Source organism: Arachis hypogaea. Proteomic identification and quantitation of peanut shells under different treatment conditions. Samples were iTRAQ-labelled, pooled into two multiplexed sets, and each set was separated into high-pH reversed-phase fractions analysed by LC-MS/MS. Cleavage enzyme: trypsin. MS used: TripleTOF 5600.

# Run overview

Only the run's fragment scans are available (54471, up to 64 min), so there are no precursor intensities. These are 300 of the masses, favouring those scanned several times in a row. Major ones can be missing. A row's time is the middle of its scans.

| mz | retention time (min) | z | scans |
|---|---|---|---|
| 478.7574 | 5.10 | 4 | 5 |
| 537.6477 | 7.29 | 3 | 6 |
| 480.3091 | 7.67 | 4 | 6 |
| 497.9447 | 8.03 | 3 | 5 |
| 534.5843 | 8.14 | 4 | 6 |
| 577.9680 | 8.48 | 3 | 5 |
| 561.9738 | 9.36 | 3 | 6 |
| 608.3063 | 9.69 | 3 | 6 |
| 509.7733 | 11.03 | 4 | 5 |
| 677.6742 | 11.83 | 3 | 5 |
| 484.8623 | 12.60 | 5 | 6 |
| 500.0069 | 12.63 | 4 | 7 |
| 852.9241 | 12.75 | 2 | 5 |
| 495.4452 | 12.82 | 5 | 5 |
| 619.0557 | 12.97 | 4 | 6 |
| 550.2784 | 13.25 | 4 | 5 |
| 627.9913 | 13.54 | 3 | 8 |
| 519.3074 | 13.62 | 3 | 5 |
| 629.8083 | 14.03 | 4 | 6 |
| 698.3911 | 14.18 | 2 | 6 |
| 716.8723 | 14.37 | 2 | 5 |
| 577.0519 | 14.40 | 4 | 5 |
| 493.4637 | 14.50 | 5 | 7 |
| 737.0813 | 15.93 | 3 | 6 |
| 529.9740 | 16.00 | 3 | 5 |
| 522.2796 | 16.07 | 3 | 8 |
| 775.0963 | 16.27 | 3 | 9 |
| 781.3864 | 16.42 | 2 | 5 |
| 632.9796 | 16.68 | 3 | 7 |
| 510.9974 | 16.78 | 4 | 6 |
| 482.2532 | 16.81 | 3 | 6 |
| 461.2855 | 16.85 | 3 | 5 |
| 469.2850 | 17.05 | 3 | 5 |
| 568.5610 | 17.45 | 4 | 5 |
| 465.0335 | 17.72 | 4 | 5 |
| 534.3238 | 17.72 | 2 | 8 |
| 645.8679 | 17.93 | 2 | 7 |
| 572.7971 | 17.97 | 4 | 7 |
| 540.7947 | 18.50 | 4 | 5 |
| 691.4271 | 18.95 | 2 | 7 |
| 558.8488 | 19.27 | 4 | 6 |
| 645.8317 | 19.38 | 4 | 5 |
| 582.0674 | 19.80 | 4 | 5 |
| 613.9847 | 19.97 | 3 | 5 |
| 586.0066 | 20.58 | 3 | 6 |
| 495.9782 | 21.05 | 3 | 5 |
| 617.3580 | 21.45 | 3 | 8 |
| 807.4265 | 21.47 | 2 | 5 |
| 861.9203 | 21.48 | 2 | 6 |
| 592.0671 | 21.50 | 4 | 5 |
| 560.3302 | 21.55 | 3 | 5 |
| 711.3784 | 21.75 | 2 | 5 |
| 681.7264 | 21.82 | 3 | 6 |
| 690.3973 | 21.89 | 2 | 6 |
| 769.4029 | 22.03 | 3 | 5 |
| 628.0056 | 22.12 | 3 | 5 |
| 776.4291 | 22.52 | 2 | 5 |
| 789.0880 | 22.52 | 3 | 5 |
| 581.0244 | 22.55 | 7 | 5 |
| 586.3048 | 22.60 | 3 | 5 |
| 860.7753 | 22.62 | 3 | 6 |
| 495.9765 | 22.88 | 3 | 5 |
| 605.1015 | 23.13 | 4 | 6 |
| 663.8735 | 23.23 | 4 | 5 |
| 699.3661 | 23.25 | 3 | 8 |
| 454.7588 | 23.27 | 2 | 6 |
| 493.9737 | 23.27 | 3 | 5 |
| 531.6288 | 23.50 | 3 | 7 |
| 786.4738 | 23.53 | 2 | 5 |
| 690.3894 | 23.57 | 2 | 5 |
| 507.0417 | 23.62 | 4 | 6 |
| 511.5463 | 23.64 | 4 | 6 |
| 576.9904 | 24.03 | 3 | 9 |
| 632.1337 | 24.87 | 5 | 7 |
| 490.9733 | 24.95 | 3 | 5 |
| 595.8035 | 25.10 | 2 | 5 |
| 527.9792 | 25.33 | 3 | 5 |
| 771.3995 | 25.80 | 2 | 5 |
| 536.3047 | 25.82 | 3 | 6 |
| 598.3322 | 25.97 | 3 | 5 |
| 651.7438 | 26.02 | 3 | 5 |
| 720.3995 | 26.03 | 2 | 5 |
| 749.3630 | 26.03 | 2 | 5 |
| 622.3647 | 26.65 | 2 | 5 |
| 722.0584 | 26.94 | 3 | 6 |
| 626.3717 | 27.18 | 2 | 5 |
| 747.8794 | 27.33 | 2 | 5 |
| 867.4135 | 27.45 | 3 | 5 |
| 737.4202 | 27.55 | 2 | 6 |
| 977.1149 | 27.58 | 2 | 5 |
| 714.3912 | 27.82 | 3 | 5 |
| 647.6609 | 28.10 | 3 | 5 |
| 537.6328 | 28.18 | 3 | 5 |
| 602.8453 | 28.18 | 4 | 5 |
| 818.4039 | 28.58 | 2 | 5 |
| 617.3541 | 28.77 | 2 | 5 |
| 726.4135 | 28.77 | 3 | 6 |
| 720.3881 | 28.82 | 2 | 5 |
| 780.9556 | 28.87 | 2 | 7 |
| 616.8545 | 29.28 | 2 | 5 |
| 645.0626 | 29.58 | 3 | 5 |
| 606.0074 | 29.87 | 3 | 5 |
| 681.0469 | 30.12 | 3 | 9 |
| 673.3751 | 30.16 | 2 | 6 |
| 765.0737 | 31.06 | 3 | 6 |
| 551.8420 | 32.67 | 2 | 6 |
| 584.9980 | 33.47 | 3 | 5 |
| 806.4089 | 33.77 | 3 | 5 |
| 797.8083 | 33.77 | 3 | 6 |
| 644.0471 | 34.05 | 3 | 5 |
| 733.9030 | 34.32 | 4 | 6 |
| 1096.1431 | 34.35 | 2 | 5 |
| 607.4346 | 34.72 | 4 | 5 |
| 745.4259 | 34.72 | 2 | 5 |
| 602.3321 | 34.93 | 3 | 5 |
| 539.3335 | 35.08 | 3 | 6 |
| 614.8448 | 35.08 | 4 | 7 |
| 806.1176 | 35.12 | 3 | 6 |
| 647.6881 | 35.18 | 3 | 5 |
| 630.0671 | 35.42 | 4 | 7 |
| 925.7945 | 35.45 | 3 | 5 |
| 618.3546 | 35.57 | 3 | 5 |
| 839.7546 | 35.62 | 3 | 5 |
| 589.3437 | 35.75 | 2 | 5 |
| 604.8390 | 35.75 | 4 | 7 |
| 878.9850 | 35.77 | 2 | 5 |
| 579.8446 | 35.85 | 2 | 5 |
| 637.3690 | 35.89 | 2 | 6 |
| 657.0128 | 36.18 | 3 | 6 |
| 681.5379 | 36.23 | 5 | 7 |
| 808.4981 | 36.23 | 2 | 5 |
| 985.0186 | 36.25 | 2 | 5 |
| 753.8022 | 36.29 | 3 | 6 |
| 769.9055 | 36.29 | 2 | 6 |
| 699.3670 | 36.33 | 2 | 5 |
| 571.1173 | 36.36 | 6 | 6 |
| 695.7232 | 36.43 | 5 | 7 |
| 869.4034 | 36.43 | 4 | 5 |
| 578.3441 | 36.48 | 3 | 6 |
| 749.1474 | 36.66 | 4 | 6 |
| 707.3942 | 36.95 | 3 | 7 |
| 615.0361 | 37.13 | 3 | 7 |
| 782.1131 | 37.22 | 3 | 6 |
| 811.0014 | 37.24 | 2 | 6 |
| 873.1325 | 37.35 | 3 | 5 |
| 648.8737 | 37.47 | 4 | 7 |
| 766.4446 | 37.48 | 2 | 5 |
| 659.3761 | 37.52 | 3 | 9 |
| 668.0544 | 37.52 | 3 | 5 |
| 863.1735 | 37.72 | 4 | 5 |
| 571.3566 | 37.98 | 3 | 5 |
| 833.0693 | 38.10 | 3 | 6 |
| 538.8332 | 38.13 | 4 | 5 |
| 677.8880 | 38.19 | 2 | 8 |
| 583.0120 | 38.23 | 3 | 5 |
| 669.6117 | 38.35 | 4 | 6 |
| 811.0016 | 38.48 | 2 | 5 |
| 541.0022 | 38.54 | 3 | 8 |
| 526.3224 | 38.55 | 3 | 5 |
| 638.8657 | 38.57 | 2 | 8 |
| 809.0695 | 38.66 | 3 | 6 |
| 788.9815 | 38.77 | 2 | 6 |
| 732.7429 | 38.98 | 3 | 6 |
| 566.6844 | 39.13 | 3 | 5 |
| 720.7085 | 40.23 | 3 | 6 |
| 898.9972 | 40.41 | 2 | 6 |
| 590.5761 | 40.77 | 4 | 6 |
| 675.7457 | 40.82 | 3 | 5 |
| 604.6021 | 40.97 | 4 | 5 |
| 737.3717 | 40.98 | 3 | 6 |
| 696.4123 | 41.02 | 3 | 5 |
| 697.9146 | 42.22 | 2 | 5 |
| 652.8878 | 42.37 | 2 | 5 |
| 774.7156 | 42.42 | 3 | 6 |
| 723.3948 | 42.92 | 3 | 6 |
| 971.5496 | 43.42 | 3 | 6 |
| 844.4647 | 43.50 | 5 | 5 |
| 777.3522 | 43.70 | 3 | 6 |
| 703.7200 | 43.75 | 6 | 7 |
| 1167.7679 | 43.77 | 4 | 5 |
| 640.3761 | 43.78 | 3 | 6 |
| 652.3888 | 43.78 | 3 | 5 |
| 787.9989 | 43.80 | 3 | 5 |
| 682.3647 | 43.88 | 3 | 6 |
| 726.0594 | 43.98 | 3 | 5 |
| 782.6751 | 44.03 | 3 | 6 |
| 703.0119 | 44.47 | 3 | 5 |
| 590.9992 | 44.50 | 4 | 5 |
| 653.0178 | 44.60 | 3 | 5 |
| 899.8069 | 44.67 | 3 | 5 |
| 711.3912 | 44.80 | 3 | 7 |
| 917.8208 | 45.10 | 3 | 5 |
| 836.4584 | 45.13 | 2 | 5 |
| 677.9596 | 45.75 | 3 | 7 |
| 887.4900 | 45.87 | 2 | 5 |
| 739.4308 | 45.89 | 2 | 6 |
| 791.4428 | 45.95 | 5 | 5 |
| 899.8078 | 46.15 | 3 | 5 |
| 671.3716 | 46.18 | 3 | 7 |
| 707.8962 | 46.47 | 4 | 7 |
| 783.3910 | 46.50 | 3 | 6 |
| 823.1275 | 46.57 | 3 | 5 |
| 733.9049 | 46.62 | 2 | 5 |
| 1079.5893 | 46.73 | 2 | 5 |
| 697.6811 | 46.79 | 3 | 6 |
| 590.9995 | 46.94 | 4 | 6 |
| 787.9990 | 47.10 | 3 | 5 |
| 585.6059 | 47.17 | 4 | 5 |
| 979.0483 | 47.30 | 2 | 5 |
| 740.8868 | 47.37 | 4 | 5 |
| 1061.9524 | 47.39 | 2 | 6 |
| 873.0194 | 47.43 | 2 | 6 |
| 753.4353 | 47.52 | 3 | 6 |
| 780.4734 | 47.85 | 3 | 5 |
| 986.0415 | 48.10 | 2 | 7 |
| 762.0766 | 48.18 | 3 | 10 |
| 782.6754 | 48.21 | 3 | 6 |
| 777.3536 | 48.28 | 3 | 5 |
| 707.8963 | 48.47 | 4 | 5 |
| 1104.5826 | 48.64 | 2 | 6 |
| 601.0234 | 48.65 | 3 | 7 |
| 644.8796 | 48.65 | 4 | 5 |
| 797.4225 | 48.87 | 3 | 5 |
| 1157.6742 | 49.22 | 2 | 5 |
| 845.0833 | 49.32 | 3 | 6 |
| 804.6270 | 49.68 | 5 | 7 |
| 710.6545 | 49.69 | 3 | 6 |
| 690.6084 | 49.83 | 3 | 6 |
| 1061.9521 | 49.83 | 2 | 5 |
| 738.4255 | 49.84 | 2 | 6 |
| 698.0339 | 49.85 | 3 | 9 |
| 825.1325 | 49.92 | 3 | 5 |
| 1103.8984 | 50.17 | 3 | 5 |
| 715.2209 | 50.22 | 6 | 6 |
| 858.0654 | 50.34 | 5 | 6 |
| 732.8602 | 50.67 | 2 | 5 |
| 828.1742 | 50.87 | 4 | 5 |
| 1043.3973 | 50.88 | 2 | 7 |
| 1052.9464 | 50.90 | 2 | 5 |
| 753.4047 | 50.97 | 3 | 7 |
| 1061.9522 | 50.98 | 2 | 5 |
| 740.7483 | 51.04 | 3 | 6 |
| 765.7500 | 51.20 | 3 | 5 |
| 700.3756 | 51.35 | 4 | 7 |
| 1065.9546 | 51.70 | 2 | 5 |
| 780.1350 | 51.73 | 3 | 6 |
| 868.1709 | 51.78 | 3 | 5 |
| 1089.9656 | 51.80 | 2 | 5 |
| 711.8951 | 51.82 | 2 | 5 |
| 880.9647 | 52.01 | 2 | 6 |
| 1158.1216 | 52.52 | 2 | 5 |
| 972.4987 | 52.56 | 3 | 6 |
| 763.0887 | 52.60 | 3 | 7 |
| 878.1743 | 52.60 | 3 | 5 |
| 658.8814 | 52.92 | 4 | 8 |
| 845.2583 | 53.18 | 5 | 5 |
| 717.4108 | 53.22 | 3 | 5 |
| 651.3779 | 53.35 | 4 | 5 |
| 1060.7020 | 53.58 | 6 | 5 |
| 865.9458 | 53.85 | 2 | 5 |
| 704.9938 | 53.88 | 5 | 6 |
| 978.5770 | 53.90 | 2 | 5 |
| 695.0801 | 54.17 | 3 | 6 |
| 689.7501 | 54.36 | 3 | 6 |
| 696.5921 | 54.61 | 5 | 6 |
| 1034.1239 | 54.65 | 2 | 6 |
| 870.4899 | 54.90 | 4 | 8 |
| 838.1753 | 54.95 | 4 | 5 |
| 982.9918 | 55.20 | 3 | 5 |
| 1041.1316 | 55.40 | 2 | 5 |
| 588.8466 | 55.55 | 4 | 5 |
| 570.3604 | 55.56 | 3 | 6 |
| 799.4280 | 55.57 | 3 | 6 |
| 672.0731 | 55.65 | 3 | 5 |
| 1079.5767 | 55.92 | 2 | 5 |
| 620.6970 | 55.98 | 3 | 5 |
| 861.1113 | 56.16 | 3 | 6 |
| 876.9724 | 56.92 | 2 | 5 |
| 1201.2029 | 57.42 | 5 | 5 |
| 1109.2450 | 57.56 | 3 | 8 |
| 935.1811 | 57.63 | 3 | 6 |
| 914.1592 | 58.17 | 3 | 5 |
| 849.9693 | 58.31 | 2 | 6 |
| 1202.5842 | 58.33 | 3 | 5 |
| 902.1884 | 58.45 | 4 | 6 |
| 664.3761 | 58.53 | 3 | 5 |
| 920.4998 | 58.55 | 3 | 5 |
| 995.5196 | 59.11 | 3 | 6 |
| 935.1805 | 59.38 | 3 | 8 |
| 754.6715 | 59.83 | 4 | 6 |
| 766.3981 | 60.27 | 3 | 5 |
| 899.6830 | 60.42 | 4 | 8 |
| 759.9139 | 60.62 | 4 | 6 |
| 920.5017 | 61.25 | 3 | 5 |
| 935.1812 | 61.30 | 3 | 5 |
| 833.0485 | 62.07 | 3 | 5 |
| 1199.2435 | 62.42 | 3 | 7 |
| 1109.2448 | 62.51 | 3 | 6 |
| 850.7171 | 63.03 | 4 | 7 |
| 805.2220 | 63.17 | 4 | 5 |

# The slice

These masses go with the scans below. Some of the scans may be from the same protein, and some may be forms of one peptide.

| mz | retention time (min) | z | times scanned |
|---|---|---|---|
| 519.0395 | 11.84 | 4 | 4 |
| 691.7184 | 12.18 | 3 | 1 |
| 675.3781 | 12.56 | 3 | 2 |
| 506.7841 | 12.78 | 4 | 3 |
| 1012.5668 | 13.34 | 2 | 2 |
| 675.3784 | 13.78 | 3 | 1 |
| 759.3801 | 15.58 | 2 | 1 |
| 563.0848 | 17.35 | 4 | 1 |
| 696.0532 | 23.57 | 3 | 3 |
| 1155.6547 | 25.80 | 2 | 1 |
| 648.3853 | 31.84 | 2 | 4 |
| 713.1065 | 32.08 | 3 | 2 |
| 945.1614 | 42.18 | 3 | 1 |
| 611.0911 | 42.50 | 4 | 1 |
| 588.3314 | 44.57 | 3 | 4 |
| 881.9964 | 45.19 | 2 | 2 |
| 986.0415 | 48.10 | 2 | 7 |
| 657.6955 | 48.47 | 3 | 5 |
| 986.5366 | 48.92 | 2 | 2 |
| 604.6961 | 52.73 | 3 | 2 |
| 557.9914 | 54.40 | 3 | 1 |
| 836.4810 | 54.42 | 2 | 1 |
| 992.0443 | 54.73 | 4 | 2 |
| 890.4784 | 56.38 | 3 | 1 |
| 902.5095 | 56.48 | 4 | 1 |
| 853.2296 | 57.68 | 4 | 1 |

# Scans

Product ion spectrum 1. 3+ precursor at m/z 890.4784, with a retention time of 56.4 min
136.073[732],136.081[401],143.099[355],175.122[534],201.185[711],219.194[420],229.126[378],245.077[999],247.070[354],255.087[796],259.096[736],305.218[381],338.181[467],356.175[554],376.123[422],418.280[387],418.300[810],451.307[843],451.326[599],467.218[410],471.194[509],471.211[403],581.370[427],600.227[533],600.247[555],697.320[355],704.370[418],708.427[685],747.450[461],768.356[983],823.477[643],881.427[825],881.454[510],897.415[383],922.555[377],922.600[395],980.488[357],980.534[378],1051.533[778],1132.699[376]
Possible identities:
  [iTRAQ8plex]-LYLEVPLYLQLNSDADETLR - highly likely
Peak labels:
136.073 → immonium Y
175.122 → y1
305.218 → cleaved tag
418.300 → b1
581.370 → b2
704.370 → y6
823.477 → b4
922.555 → b5
1132.699 → b7

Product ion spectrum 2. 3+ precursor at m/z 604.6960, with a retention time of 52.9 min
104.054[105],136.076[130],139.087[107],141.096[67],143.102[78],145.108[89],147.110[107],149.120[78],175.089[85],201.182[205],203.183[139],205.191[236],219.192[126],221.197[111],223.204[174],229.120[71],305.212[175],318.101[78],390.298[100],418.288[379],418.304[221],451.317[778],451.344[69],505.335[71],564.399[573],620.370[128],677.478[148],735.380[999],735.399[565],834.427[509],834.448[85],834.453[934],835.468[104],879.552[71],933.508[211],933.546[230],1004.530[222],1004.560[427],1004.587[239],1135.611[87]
Possible identities:
  [iTRAQ8plex]-ISDDVVAMLLK[iTRAQ8plex] - almost certain
Peak labels:
104.054 → immonium M
305.212 → cleaved tag
390.298 → a1
418.304 → b1
451.317 → y1
505.335 → b2
564.399 → y2
677.478 → y3
735.380 → b4
834.453 → b5
879.552 → y5
933.508 → b6
1004.560 → b7
1135.611 → b8

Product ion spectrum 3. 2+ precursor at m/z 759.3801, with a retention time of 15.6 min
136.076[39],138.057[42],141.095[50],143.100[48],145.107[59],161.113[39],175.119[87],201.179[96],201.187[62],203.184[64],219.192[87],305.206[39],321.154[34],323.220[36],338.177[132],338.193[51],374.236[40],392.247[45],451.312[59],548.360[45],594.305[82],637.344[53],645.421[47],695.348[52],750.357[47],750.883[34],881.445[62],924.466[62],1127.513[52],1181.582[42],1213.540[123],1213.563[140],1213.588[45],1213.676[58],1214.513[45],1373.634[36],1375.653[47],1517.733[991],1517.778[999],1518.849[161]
Possible identities:
  [iTRAQ8plex]-SSDTWVAEYR - highly likely
Peak labels:
136.076 → immonium Y
175.119 → y1
321.154 → y2-NH3
338.177 → y2
392.247 → b1
594.305 → b3
695.348 → b4
881.445 → b5
924.466 → y7

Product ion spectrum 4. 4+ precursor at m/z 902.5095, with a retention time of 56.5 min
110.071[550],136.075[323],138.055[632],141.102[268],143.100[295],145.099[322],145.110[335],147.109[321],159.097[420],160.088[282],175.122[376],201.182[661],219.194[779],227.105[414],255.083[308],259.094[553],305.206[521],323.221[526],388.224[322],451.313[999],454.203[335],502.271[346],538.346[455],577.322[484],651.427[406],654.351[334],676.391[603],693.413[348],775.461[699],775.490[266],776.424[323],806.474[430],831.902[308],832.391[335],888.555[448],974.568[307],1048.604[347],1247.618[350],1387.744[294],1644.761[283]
Possible identities:
  [iTRAQ8plex]-GSQVVLAANELPSINDVTYPELVEIISK[iTRAQ8plex] - highly likely
Peak labels:
136.075 → immonium Y
451.313 → y1
538.346 → y2
577.322 → b3
651.427 → y3
676.391 → b4
775.461 → b5
888.555 → b6

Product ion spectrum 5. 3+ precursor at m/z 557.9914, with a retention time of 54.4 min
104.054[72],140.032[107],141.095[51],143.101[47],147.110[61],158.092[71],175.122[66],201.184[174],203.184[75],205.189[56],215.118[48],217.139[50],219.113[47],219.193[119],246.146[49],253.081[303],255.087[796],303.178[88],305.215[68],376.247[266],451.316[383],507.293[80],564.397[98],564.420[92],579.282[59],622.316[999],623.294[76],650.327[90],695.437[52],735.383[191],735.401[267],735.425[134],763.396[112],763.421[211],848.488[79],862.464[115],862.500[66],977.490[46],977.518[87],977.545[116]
Possible identities:
  [iTRAQ8plex]-AMDLLEMLK[iTRAQ8plex] - almost certain
Peak labels:
104.054 → immonium M
376.247 → b1
451.316 → y1
507.293 → b2
564.397 → y2
622.316 → b3
695.437 → y3
735.401 → b4
848.488 → b5
977.518 → b6

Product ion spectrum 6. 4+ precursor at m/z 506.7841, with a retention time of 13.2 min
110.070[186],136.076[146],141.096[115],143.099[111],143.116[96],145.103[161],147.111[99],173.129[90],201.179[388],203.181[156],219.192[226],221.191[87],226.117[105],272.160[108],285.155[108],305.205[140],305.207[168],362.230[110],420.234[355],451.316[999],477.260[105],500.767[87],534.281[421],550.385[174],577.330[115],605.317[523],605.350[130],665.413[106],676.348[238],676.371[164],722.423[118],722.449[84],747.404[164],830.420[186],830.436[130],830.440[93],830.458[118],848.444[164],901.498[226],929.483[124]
Possible identities:
  [iTRAQ8plex]-N[Deamidated]GGAAATVAVNAGDVK[iTRAQ8plex] - almost certain
Peak labels:
272.160 → int. ATV
285.155 → int. AVN
420.234 → b1
451.316 → y1
477.260 → b2
534.281 → b3
550.385 → y2
605.317 → b4
665.413 → y3
676.348 → b5
722.423 → y4
830.436 → b7-H2O
848.444 → b7
929.483 → b8-H2O

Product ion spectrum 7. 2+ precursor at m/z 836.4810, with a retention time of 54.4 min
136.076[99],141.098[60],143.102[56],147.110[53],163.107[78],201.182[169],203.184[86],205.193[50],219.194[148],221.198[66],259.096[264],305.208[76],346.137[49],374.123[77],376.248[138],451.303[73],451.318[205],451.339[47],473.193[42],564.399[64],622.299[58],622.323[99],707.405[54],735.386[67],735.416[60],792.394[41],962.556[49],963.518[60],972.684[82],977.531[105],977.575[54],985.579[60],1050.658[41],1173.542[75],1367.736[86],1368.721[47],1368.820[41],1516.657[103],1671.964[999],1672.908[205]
Same neutral mass as scan 5, at another charge and at about the same time. Shared peaks include that scan's b1, b3, b6, y1 and y2.
Possible identities:
  [iTRAQ8plex]-AMDLLEMLK[iTRAQ8plex] - almost certain
Peak labels:
376.248 → b1
451.318 → y1
564.399 → y2
622.323 → b3
977.531 → b6
1050.658 → y6
1671.964 → prec

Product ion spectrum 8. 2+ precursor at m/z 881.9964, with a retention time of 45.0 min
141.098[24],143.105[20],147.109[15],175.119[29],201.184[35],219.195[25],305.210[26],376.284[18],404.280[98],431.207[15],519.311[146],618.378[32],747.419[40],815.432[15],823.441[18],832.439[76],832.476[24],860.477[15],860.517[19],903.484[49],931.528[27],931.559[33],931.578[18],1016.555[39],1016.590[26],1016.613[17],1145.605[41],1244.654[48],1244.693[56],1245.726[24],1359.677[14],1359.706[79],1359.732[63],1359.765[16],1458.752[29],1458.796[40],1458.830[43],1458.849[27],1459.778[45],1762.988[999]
Possible identities:
  [iTRAQ8plex]-VDVELAPFWVQR - almost certain
Peak labels:
175.119 → y1
305.210 → cleaved tag
376.284 → a1
404.280 → b1
431.207 → int. PFW
519.311 → b2
618.378 → b3
747.419 → b4
815.432 → y6-NH3
832.439 → y6
860.517 → b5
903.484 → y7
931.528 → b6
1016.555 → y8
1145.605 → y9
1244.693 → y10
1359.706 → y11
1762.988 → prec

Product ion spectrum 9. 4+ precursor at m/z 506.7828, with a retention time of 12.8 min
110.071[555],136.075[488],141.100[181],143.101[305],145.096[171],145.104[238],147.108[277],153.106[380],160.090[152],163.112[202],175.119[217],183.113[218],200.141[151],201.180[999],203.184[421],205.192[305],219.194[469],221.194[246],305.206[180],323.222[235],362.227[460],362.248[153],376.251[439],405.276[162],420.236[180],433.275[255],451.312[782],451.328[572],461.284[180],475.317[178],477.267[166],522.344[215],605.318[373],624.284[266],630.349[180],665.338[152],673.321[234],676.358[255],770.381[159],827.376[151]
Possible identities:
  [iTRAQ8plex]-N[Deamidated]GGAAATVAVNAGDVK[iTRAQ8plex] - less likely
Peak labels:
420.236 → b1
451.312 → y1
477.267 → b2
605.318 → b4
676.358 → b5

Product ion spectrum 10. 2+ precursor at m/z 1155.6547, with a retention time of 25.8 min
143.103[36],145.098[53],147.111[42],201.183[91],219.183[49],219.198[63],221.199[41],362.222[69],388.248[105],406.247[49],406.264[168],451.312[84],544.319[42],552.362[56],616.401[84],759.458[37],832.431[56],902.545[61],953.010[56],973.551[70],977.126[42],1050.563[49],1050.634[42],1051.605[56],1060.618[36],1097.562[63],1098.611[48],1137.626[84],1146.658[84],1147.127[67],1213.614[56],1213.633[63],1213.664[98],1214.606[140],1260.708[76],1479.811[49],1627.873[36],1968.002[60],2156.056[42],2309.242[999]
Possible identities:
  [iTRAQ8plex]-TPIGSAAASLSPC[Carbamidomethyl]LGATK[iTRAQ8plex] - highly likely
Peak labels:
406.264 → b1
451.312 → y1
552.362 → y2
616.401 → b3
953.010 → y17++
973.551 → b8
1137.626 → y8
1146.658 → prec-H2O++
1147.127 → prec-NH3++
1260.708 → b11
1479.811 → y12

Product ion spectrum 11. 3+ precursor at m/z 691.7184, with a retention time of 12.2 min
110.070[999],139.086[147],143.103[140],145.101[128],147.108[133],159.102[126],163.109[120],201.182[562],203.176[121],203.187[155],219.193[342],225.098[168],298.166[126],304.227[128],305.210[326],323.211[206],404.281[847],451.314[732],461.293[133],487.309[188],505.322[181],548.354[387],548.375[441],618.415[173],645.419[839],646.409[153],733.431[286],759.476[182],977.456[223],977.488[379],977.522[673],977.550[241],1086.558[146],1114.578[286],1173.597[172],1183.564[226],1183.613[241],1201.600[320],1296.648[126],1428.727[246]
Possible identities:
  [iTRAQ8plex]-VTIDEDHSLNPPK[iTRAQ8plex] - almost certain
Peak labels:
110.070 → immonium H
225.098 → int. HS
323.211 → y3++
404.281 → b1
451.314 → y1
487.309 → b2-H2O
505.322 → b2
548.375 → y2
618.415 → b3
645.419 → y3
733.431 → b4
759.476 → y4
977.522 → b6
1114.578 → b7
1183.613 → b8-H2O
1201.600 → b8
1428.727 → b10

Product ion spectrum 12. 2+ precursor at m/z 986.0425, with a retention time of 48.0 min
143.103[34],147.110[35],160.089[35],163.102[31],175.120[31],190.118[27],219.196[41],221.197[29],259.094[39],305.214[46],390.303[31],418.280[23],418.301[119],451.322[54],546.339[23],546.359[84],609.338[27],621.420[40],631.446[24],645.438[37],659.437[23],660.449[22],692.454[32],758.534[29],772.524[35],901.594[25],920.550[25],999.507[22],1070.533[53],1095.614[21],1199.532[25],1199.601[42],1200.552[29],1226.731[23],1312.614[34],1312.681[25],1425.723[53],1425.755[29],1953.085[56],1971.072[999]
Possible identities:
  [iTRAQ8plex]-LQLLEASSSEFSVTR - highly likely
Peak labels:
175.120 → y1
305.214 → cleaved tag
390.303 → a1
418.301 → b1
546.359 → b2
609.338 → y5
631.446 → a3
659.437 → b3
772.524 → b4
1199.532 → y11
1312.614 → y12
1425.723 → y13
1971.072 → prec

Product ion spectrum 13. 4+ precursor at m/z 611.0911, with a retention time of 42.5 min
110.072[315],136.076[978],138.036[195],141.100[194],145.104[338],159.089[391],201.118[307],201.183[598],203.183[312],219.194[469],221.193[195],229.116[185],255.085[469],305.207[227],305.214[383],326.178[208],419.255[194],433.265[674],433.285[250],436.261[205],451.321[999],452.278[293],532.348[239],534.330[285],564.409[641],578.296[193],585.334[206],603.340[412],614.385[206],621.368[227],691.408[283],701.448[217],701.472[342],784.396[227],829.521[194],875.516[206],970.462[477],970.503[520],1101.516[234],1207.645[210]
Possible identities:
  [iTRAQ8plex]-QTSYADMLDLAVQHIK[iTRAQ8plex] - highly likely
Peak labels:
110.072 → immonium H
136.076 → immonium Y
305.214 → cleaved tag
433.265 → b1
451.321 → y1
564.409 → y2
603.340 → b3-H2O
701.472 → y3
829.521 → y4
970.462 → b6
1101.516 → b7

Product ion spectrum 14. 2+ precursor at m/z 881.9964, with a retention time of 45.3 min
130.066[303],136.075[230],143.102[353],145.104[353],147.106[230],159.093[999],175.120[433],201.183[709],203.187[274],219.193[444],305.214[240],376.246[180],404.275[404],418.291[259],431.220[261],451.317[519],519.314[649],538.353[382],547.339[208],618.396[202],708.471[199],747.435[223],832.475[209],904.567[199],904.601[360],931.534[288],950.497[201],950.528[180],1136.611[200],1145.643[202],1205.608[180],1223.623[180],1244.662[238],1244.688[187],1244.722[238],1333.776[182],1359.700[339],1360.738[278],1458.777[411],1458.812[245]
The same precursor as scan 8 and at about the same time. Shared peaks include that scan's b1, b2, b6, y1, y10 and y11.
Possible identities:
  [iTRAQ8plex]-VDVELAPFWVQR - highly likely
Peak labels:
159.093 → immonium W
175.120 → y1
305.214 → cleaved tag
404.275 → b1
519.314 → b2
931.534 → b6
1244.688 → y10
1359.700 → y11

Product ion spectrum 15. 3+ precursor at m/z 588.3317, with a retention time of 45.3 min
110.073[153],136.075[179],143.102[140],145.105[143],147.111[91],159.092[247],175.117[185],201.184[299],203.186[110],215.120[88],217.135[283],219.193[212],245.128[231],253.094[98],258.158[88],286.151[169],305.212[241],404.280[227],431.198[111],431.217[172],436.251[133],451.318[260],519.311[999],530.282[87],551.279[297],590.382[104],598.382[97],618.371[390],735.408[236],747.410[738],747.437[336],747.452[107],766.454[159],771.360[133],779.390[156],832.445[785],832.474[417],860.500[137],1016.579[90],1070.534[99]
The same neutral mass as scan 8, in a different charge state and at about the same time. The peaks in common include that scan's b1, b2, b3, b4, b5, y1 and y6.
Possible identities:
  [iTRAQ8plex]-VDVELAPFWVQR - almost certain
Peak labels:
159.092 → immonium W
175.117 → y1
245.128 → int. PF
286.151 → y2-NH3
305.212 → cleaved tag
404.280 → b1
519.311 → b2
590.382 → a3
618.371 → b3
735.408 → y5
747.410 → b4
832.445 → y6
860.500 → b5
1016.579 → y8

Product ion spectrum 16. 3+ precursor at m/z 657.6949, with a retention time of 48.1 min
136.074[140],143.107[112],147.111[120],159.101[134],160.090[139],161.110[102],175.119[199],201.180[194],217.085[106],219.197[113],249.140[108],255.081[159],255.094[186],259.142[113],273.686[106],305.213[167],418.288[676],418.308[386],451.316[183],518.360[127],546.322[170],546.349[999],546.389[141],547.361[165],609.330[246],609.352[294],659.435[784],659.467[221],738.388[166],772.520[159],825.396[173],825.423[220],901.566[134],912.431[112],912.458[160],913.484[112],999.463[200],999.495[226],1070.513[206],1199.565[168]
Same neutral mass as scan 12, in a different charge state and at about the same time. Recurring here: scan 12's b2, b3, b4, y1 and y5.
Possible identities:
  [iTRAQ8plex]-LQLLEASSSEFSVTR - almost certain
Peak labels:
175.119 → y1
259.142 → y2-NH3
305.213 → cleaved tag
518.360 → a2
546.349 → b2
609.330 → y5
659.435 → b3
738.388 → y6
772.520 → b4
825.423 → y7
901.566 → b5
912.431 → y8
999.463 → y9
1070.513 → y10
1199.565 → y11

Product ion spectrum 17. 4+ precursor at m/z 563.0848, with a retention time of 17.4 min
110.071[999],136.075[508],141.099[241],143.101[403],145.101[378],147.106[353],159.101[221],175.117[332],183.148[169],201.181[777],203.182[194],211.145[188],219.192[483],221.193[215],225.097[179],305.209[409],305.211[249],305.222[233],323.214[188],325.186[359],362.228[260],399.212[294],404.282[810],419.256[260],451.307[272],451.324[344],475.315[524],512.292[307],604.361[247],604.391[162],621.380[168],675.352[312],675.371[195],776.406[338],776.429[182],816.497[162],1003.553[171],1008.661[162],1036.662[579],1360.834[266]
Possible identities:
  [iTRAQ8plex]-VAEK[iTRAQ8plex]PLNLTYIHSR - almost certain
Peak labels:
110.071 → immonium H
136.075 → immonium Y
175.117 → y1
183.148 → int. PL-CO
211.145 → int. PL
225.097 → int. HS
305.211 → cleaved tag
325.186 → int. PLN
399.212 → y3
404.282 → b1
475.315 → b2
512.292 → y4
604.361 → b3
675.352 → y5
776.406 → y6
1008.661 → a4
1036.662 → b4
1360.834 → b7

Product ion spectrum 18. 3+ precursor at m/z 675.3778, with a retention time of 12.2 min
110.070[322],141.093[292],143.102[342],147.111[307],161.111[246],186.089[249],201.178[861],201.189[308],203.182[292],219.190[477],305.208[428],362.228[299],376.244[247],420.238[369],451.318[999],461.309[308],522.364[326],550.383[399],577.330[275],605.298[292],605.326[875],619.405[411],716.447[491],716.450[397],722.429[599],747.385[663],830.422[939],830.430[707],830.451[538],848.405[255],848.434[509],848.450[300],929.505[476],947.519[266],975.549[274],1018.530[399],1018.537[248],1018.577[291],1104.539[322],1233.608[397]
Same neutral mass as scan 6, at another charge. Shared peaks include scan 6's b1, b4, b7, y1, y2 and y4.
Possible identities:
  [iTRAQ8plex]-N[Deamidated]GGAAATVAVNAGDVK[iTRAQ8plex] - almost certain
Peak labels:
420.238 → b1
451.318 → y1
550.383 → y2
605.326 → b4
722.429 → y4
747.385 → b6
830.430 → b7-H2O
848.434 → b7
929.505 → b8-H2O
947.519 → b8
1018.537 → b9

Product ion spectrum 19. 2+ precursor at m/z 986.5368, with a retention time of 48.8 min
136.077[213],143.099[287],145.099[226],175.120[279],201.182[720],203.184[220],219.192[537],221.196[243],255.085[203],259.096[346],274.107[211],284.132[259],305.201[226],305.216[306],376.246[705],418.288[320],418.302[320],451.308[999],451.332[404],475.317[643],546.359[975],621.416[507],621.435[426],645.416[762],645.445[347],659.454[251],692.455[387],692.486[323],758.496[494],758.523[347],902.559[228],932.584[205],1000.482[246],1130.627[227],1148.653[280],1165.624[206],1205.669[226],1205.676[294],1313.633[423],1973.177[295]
Possible identities: unidentified

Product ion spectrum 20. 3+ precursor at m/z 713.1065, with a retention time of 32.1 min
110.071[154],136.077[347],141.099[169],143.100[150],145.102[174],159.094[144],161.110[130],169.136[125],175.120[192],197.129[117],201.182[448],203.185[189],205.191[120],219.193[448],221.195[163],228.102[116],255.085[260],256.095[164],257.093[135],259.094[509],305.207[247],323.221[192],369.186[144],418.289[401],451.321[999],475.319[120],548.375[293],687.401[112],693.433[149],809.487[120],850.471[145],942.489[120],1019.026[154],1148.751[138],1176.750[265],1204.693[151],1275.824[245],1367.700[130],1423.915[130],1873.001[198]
Possible identities:
  [iTRAQ8plex]-AVLQK[iTRAQ8plex]TQDPPK[iTRAQ8plex] - about even
Peak labels:
323.221 → y3++
451.321 → y1
475.319 → b2
548.375 → y2
1148.751 → b5

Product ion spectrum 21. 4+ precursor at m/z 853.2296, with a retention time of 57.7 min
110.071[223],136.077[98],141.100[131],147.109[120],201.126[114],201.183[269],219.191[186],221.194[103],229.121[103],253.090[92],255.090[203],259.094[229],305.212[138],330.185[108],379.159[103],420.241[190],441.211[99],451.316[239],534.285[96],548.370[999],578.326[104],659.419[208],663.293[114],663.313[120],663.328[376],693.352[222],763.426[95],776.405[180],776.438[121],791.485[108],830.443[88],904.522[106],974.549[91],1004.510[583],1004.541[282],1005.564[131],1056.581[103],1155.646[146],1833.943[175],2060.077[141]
Possible identities:
  [iTRAQ8plex]-DNEILDPPVANVDHLLVLFSLDQPK[iTRAQ8plex] - highly likely
Peak labels:
110.071 → immonium H
253.090 → int. DH
305.212 → cleaved tag
420.241 → b1
451.316 → y1
534.285 → b2
548.370 → y2
578.326 → int. PPVANV
663.328 → b3
776.405 → b4
974.549 → y6-NH3
1004.510 → b6
1833.943 → b14
2060.077 → b16

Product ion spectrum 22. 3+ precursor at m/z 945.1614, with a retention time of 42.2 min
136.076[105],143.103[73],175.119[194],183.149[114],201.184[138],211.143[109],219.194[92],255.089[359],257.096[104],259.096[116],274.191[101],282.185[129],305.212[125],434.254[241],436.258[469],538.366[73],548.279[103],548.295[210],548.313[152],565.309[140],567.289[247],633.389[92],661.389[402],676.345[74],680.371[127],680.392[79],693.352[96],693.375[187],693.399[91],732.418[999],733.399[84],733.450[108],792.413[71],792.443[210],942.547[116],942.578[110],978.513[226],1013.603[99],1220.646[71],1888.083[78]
Possible identities:
  [iTRAQ8plex]-ENLAPLAATQDNANQWVQQYVR - almost certain
Peak labels:
136.076 → immonium Y
175.119 → y1
183.149 → int. PL-CO
211.143 → int. PL
274.191 → y2
305.212 → cleaved tag
434.254 → b1
548.279 → y4-NH3
548.295 → b2
565.309 → y4
633.389 → a3
661.389 → b3
676.345 → y5-NH3
693.375 → y5
732.418 → b4
792.443 → y6
942.547 → b6
978.513 → y7
1013.603 → b7

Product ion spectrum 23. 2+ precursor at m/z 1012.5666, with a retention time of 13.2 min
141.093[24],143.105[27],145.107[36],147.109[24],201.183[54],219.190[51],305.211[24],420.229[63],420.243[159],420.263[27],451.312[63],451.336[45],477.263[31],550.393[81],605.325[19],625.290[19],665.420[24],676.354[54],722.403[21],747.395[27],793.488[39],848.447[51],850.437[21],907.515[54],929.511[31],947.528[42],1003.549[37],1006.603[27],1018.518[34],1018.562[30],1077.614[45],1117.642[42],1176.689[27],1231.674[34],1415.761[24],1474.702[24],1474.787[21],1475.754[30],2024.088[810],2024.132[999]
Same neutral mass as scan 18, at another charge. The peaks in common include scan 18's b1, b4, b6, b7, b8, y1 and y2.
Possible identities:
  [iTRAQ8plex]-N[Deamidated]GGAAATVAVNAGDVK[iTRAQ8plex] - almost certain
Peak labels:
420.243 → b1
451.312 → y1
477.263 → b2
550.393 → y2
605.325 → b4
665.420 → y3
676.354 → b5
747.395 → b6
793.488 → y5
848.447 → b7
907.515 → y6
929.511 → b8-H2O
947.528 → b8
1003.549 → prec-H2O++
1006.603 → y7
1018.562 → b9
1077.614 → y8
1117.642 → b10
1176.689 → y9
1231.674 → b11
2024.132 → prec

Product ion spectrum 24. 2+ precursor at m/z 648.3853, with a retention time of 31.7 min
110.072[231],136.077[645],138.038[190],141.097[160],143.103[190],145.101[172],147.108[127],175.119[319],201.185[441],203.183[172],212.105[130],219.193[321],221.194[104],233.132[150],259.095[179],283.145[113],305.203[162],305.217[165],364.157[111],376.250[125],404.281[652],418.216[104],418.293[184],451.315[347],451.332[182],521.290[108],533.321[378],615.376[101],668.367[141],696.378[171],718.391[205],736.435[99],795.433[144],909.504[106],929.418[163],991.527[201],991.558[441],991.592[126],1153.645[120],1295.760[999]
Possible identities:
  [iTRAQ8plex]-SEFLQVLR - highly likely
Peak labels:
175.119 → y1
521.290 → b2
668.367 → b3
909.504 → b5
991.527 → b6-NH3
1295.760 → prec

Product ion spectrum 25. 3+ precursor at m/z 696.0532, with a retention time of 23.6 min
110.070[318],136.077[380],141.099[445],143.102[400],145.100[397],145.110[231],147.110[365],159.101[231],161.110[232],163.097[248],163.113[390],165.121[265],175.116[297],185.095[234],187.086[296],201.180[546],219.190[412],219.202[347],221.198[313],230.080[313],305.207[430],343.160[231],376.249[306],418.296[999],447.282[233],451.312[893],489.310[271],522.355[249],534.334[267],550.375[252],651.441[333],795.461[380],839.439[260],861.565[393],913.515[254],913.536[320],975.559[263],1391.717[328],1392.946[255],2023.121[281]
Possible identities:
  [iTRAQ8plex]-ITEM[Oxidation]VSEDPLTVK[iTRAQ8plex] - highly likely
Peak labels:
418.296 → b1
451.312 → y1
651.441 → y3
861.565 → y5

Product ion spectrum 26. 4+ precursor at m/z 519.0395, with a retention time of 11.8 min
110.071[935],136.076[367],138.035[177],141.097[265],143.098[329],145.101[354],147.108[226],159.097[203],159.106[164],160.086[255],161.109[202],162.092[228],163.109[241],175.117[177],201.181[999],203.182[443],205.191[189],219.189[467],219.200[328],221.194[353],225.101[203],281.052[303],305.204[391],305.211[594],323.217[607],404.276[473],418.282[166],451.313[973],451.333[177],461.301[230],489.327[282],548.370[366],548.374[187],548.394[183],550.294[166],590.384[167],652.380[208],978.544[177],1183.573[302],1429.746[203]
The same neutral mass as scan 11, in a different charge state and at about the same time. The peaks in common include scan 11's b1, y1, y2 and y3++.
Possible identities:
  [iTRAQ8plex]-VTIDEDHSLNPPK[iTRAQ8plex] - highly likely
Peak labels:
110.071 → immonium H
305.211 → cleaved tag
323.217 → y3++
404.276 → b1
451.313 → y1
548.370 → y2
1183.573 → b8-H2O

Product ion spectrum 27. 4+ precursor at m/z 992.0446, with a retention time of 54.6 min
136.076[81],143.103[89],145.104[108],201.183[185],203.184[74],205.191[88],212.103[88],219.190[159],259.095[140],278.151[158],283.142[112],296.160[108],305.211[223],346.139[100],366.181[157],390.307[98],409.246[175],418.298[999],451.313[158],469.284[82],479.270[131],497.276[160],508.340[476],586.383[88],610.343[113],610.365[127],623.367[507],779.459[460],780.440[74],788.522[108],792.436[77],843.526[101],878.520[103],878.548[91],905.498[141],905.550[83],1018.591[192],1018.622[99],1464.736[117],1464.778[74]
Possible identities:
  [iTRAQ8plex]-IPASLGYGEQGSPPTIPGGATLIFDTELVGVN[Deamidated]GK[iTRAQ8plex] - highly likely
Peak labels:
136.076 → immonium Y
212.103 → int. PGG
278.151 → int. PPT-H2O
283.142 → int. PGGA
296.160 → int. PPT
305.211 → cleaved tag
390.307 → a1
409.246 → int. PPTI
418.298 → b1
451.313 → y1
497.276 → int. PGGATL
508.340 → y2
586.383 → b3
623.367 → y3
779.459 → y5
843.526 → b6
878.520 → y6
1464.778 → b12

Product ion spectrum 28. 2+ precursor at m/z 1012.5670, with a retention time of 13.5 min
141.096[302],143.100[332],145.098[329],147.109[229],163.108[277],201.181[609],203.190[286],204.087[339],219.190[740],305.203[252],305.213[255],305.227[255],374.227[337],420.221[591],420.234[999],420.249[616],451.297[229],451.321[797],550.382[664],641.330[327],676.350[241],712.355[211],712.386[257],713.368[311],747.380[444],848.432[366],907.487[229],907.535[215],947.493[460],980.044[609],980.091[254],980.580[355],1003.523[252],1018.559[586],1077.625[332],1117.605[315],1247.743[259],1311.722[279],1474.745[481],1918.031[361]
The same precursor as scan 23 and at about the same time. The peaks in common include that scan's b1, b5, b6, b7, b9, y1, y2 and y8.
Possible identities:
  [iTRAQ8plex]-N[Deamidated]GGAAATVAVNAGDVK[iTRAQ8plex] - almost certain
Peak labels:
420.234 → b1
451.321 → y1
550.382 → y2
676.350 → b5
747.380 → b6
848.432 → b7
947.493 → b8
1018.559 → b9
1077.625 → y8
1117.605 → b10
1474.745 → b14

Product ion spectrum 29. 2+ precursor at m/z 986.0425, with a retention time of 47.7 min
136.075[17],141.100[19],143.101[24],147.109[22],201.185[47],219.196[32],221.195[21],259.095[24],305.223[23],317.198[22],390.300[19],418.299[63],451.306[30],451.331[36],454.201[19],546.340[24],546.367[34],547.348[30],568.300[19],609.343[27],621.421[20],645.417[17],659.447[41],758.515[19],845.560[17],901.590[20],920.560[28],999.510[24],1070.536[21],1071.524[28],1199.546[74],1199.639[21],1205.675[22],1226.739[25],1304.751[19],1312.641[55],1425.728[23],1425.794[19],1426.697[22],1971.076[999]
The same precursor as scan 12 and at about the same time. Shared peaks include scan 12's b1, b3, y5, y11, y12 and y13.
Possible identities:
  [iTRAQ8plex]-LQLLEASSSEFSVTR - highly likely
Peak labels:
390.300 → a1
418.299 → b1
609.343 → y5
659.447 → b3
1199.546 → y11
1312.641 → y12
1425.728 → y13
1971.076 → prec

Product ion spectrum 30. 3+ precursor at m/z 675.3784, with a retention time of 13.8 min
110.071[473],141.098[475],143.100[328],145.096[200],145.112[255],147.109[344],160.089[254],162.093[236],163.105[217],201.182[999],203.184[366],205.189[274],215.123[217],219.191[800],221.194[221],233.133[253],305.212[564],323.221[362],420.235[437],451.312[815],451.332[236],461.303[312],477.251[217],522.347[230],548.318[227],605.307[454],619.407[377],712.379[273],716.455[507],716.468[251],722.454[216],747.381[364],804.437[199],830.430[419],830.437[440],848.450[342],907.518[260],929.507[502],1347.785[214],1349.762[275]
The same precursor as scan 18, but 2 min later. The peaks in common include that scan's b1, b6, b7 and y1.
Possible identities:
  [iTRAQ8plex]-N[Deamidated]GGAAATVAVNAGDVK[iTRAQ8plex] - more likely than not
Peak labels:
305.212 → cleaved tag
420.235 → b1
451.312 → y1
477.251 → b2
605.307 → b4
747.381 → b6
830.430 → b7-H2O
848.450 → b7
907.518 → y6
929.507 → b8-H2O

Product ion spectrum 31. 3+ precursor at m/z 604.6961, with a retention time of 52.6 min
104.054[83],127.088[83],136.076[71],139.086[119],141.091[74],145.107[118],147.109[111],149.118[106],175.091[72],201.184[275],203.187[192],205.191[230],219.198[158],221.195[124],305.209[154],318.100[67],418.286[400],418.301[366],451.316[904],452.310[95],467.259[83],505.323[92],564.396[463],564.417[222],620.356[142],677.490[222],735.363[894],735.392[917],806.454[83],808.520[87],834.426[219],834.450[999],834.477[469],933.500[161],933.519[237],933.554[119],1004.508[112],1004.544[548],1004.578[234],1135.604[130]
The same precursor as scan 2 and at about the same time. Shared peaks include that scan's b4, b5, b6, b7, b8, y1, y2 and y3.
Possible identities:
  [iTRAQ8plex]-ISDDVVAMLLK[iTRAQ8plex] - almost certain
Peak labels:
104.054 → immonium M
418.301 → b1
451.316 → y1
505.323 → b2
564.396 → y2
620.356 → b3
677.490 → y3
735.392 → b4
806.454 → a5
808.520 → y4
834.450 → b5
933.519 → b6
1004.544 → b7
1135.604 → b8

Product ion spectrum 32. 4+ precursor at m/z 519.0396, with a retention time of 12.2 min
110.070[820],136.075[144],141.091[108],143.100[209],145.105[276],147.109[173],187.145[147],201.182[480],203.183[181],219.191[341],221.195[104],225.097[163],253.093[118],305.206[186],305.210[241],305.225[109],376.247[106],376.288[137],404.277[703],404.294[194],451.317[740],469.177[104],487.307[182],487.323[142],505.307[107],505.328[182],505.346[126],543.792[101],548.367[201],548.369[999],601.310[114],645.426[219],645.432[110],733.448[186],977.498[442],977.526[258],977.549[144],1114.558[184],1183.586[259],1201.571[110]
The same precursor as scan 26 and at about the same time. Recurring here: that scan's b1, y1 and y2.
Possible identities:
  [iTRAQ8plex]-VTIDEDHSLNPPK[iTRAQ8plex] - almost certain
Peak labels:
110.070 → immonium H
225.097 → int. HS
253.093 → int. DH
305.210 → cleaved tag
376.288 → a1
404.277 → b1
451.317 → y1
487.323 → b2-H2O
505.328 → b2
548.369 → y2
601.310 → b8++
645.426 → y3
733.448 → b4
977.498 → b6
1114.558 → b7
1183.586 → b8-H2O

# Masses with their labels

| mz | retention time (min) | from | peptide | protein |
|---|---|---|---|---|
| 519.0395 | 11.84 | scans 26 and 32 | [iTRAQ8plex]-VTIDEDHSLNPPK[iTRAQ8plex] | Probable glucan 1,3-alpha-glucosidase (A0A445C184) |
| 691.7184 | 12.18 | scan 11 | [iTRAQ8plex]-VTIDEDHSLNPPK[iTRAQ8plex] | Probable glucan 1,3-alpha-glucosidase (A0A445C184) |
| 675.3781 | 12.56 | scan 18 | [iTRAQ8plex]-N[Deamidated]GGAAATVAVNAGDVK[iTRAQ8plex] | Uncharacterized protein (A0A444YWP8) |
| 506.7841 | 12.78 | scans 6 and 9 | [iTRAQ8plex]-N[Deamidated]GGAAATVAVNAGDVK[iTRAQ8plex] | Uncharacterized protein (A0A444YWP8) |
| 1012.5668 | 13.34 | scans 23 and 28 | [iTRAQ8plex]-N[Deamidated]GGAAATVAVNAGDVK[iTRAQ8plex] | Uncharacterized protein (A0A444YWP8) |
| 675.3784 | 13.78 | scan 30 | [iTRAQ8plex]-N[Deamidated]GGAAATVAVNAGDVK[iTRAQ8plex] (uncertain) | Uncharacterized protein (A0A444YWP8), if the peptide is right |
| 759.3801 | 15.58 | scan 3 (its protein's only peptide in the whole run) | [iTRAQ8plex]-SSDTWVAEYR | Rieske domain-containing protein (A0A444X626) (rests on one peptide) |
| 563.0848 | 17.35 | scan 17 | [iTRAQ8plex]-VAEK[iTRAQ8plex]PLNLTYIHSR | Uncharacterized protein (A0A444YWP8) |
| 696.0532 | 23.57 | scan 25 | [iTRAQ8plex]-ITEM[Oxidation]VSEDPLTVK[iTRAQ8plex] | Lon protease homolog, mitochondrial (A0A444XK44) |
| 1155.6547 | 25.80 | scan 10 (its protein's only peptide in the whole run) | [iTRAQ8plex]-TPIGSAAASLSPC[Carbamidomethyl]LGATK[iTRAQ8plex] | Bifunctional inhibitor/plant lipid transfer protein/seed storage helical domain-containing protein (A0A445ALU8) (rests on one peptide) |
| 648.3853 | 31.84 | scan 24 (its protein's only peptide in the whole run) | [iTRAQ8plex]-SEFLQVLR | Peptidase S9 prolyl oligopeptidase catalytic domain-containing protein (A0A445B4E2) (rests on one peptide) |
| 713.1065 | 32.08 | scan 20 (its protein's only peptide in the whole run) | [iTRAQ8plex]-AVLQK[iTRAQ8plex]TQDPPK[iTRAQ8plex] (uncertain) | Translation initiation factor IF-3 (A0A445AVI0), if the peptide is right (rests on one peptide) |
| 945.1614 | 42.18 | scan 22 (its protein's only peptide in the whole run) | [iTRAQ8plex]-ENLAPLAATQDNANQWVQQYVR | a variant or close relative of glucan endo-1,3-beta-D-glucosidase (A0A444YHM1) (rests on one peptide) |
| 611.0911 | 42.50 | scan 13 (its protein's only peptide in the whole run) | [iTRAQ8plex]-QTSYADMLDLAVQHIK[iTRAQ8plex] | BHLH domain-containing protein (A0A445BDJ6) (rests on one peptide) |
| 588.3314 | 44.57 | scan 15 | [iTRAQ8plex]-VDVELAPFWVQR | Probable glucan 1,3-alpha-glucosidase (A0A445C184) |
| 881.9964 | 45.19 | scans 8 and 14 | [iTRAQ8plex]-VDVELAPFWVQR | Probable glucan 1,3-alpha-glucosidase (A0A445C184) |
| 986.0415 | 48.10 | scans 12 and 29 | [iTRAQ8plex]-LQLLEASSSEFSVTR | Lon protease homolog, mitochondrial (A0A444XK44) |
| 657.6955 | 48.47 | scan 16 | [iTRAQ8plex]-LQLLEASSSEFSVTR | Lon protease homolog, mitochondrial (A0A444XK44) |
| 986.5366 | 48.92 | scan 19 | unknown | - |
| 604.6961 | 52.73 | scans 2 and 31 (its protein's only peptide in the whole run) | [iTRAQ8plex]-ISDDVVAMLLK[iTRAQ8plex] | V-type proton ATPase subunit G (A0A445E6W3) (rests on one peptide) |
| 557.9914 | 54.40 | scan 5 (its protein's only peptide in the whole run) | [iTRAQ8plex]-AMDLLEMLK[iTRAQ8plex] | PP2A regulatory subunit TAP46 (A0A445BSB9) (rests on one peptide) |
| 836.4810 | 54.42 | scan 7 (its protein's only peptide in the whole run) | [iTRAQ8plex]-AMDLLEMLK[iTRAQ8plex] | PP2A regulatory subunit TAP46 (A0A445BSB9) (rests on one peptide) |
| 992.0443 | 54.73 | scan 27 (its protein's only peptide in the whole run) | [iTRAQ8plex]-IPASLGYGEQGSPPTIPGGATLIFDTELVGVN[Deamidated]GK[iTRAQ8plex] | peptidylprolyl isomerase (A0A445DGQ0) (rests on one peptide) |
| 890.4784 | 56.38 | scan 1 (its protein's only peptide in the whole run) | [iTRAQ8plex]-LYLEVPLYLQLNSDADETLR | Elongator complex protein 1 (A0A444XUD1) (rests on one peptide) |
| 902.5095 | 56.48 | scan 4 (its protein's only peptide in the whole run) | [iTRAQ8plex]-GSQVVLAANELPSINDVTYPELVEIISK[iTRAQ8plex] | Damage-control phosphatase ARMT1-like metal-binding domain-containing protein (A0A444YYF0) (rests on one peptide) |
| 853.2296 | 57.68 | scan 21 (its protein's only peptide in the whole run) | [iTRAQ8plex]-DNEILDPPVANVDHLLVLFSLDQPK[iTRAQ8plex] | EngC GTPase domain-containing protein (A0A444WZT1) (rests on one peptide) |

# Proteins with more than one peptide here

- Scans 6, 17, 18, 23 and 28: 2 peptides of Uncharacterized protein (Ahy_B06g086102, A0A444YWP8). These scans cover residues 15-30 and 80-93 of its 214 residues. Scans 9 and 30 may belong here too.
- Scans 8, 11, 14, 15, 26 and 32: 2 peptides of Probable glucan 1,3-alpha-glucosidase (Ahy_A08g040975, A0A445C184). These scans cover residues 97-109 and 887-898 of its 923 residues.
- Scans 12, 16, 25 and 29: 2 peptides of Lon protease homolog, mitochondrial (Ahy_B09g096340, A0A444XK44). These scans cover residues 213-225 and 397-411 of its 995 residues.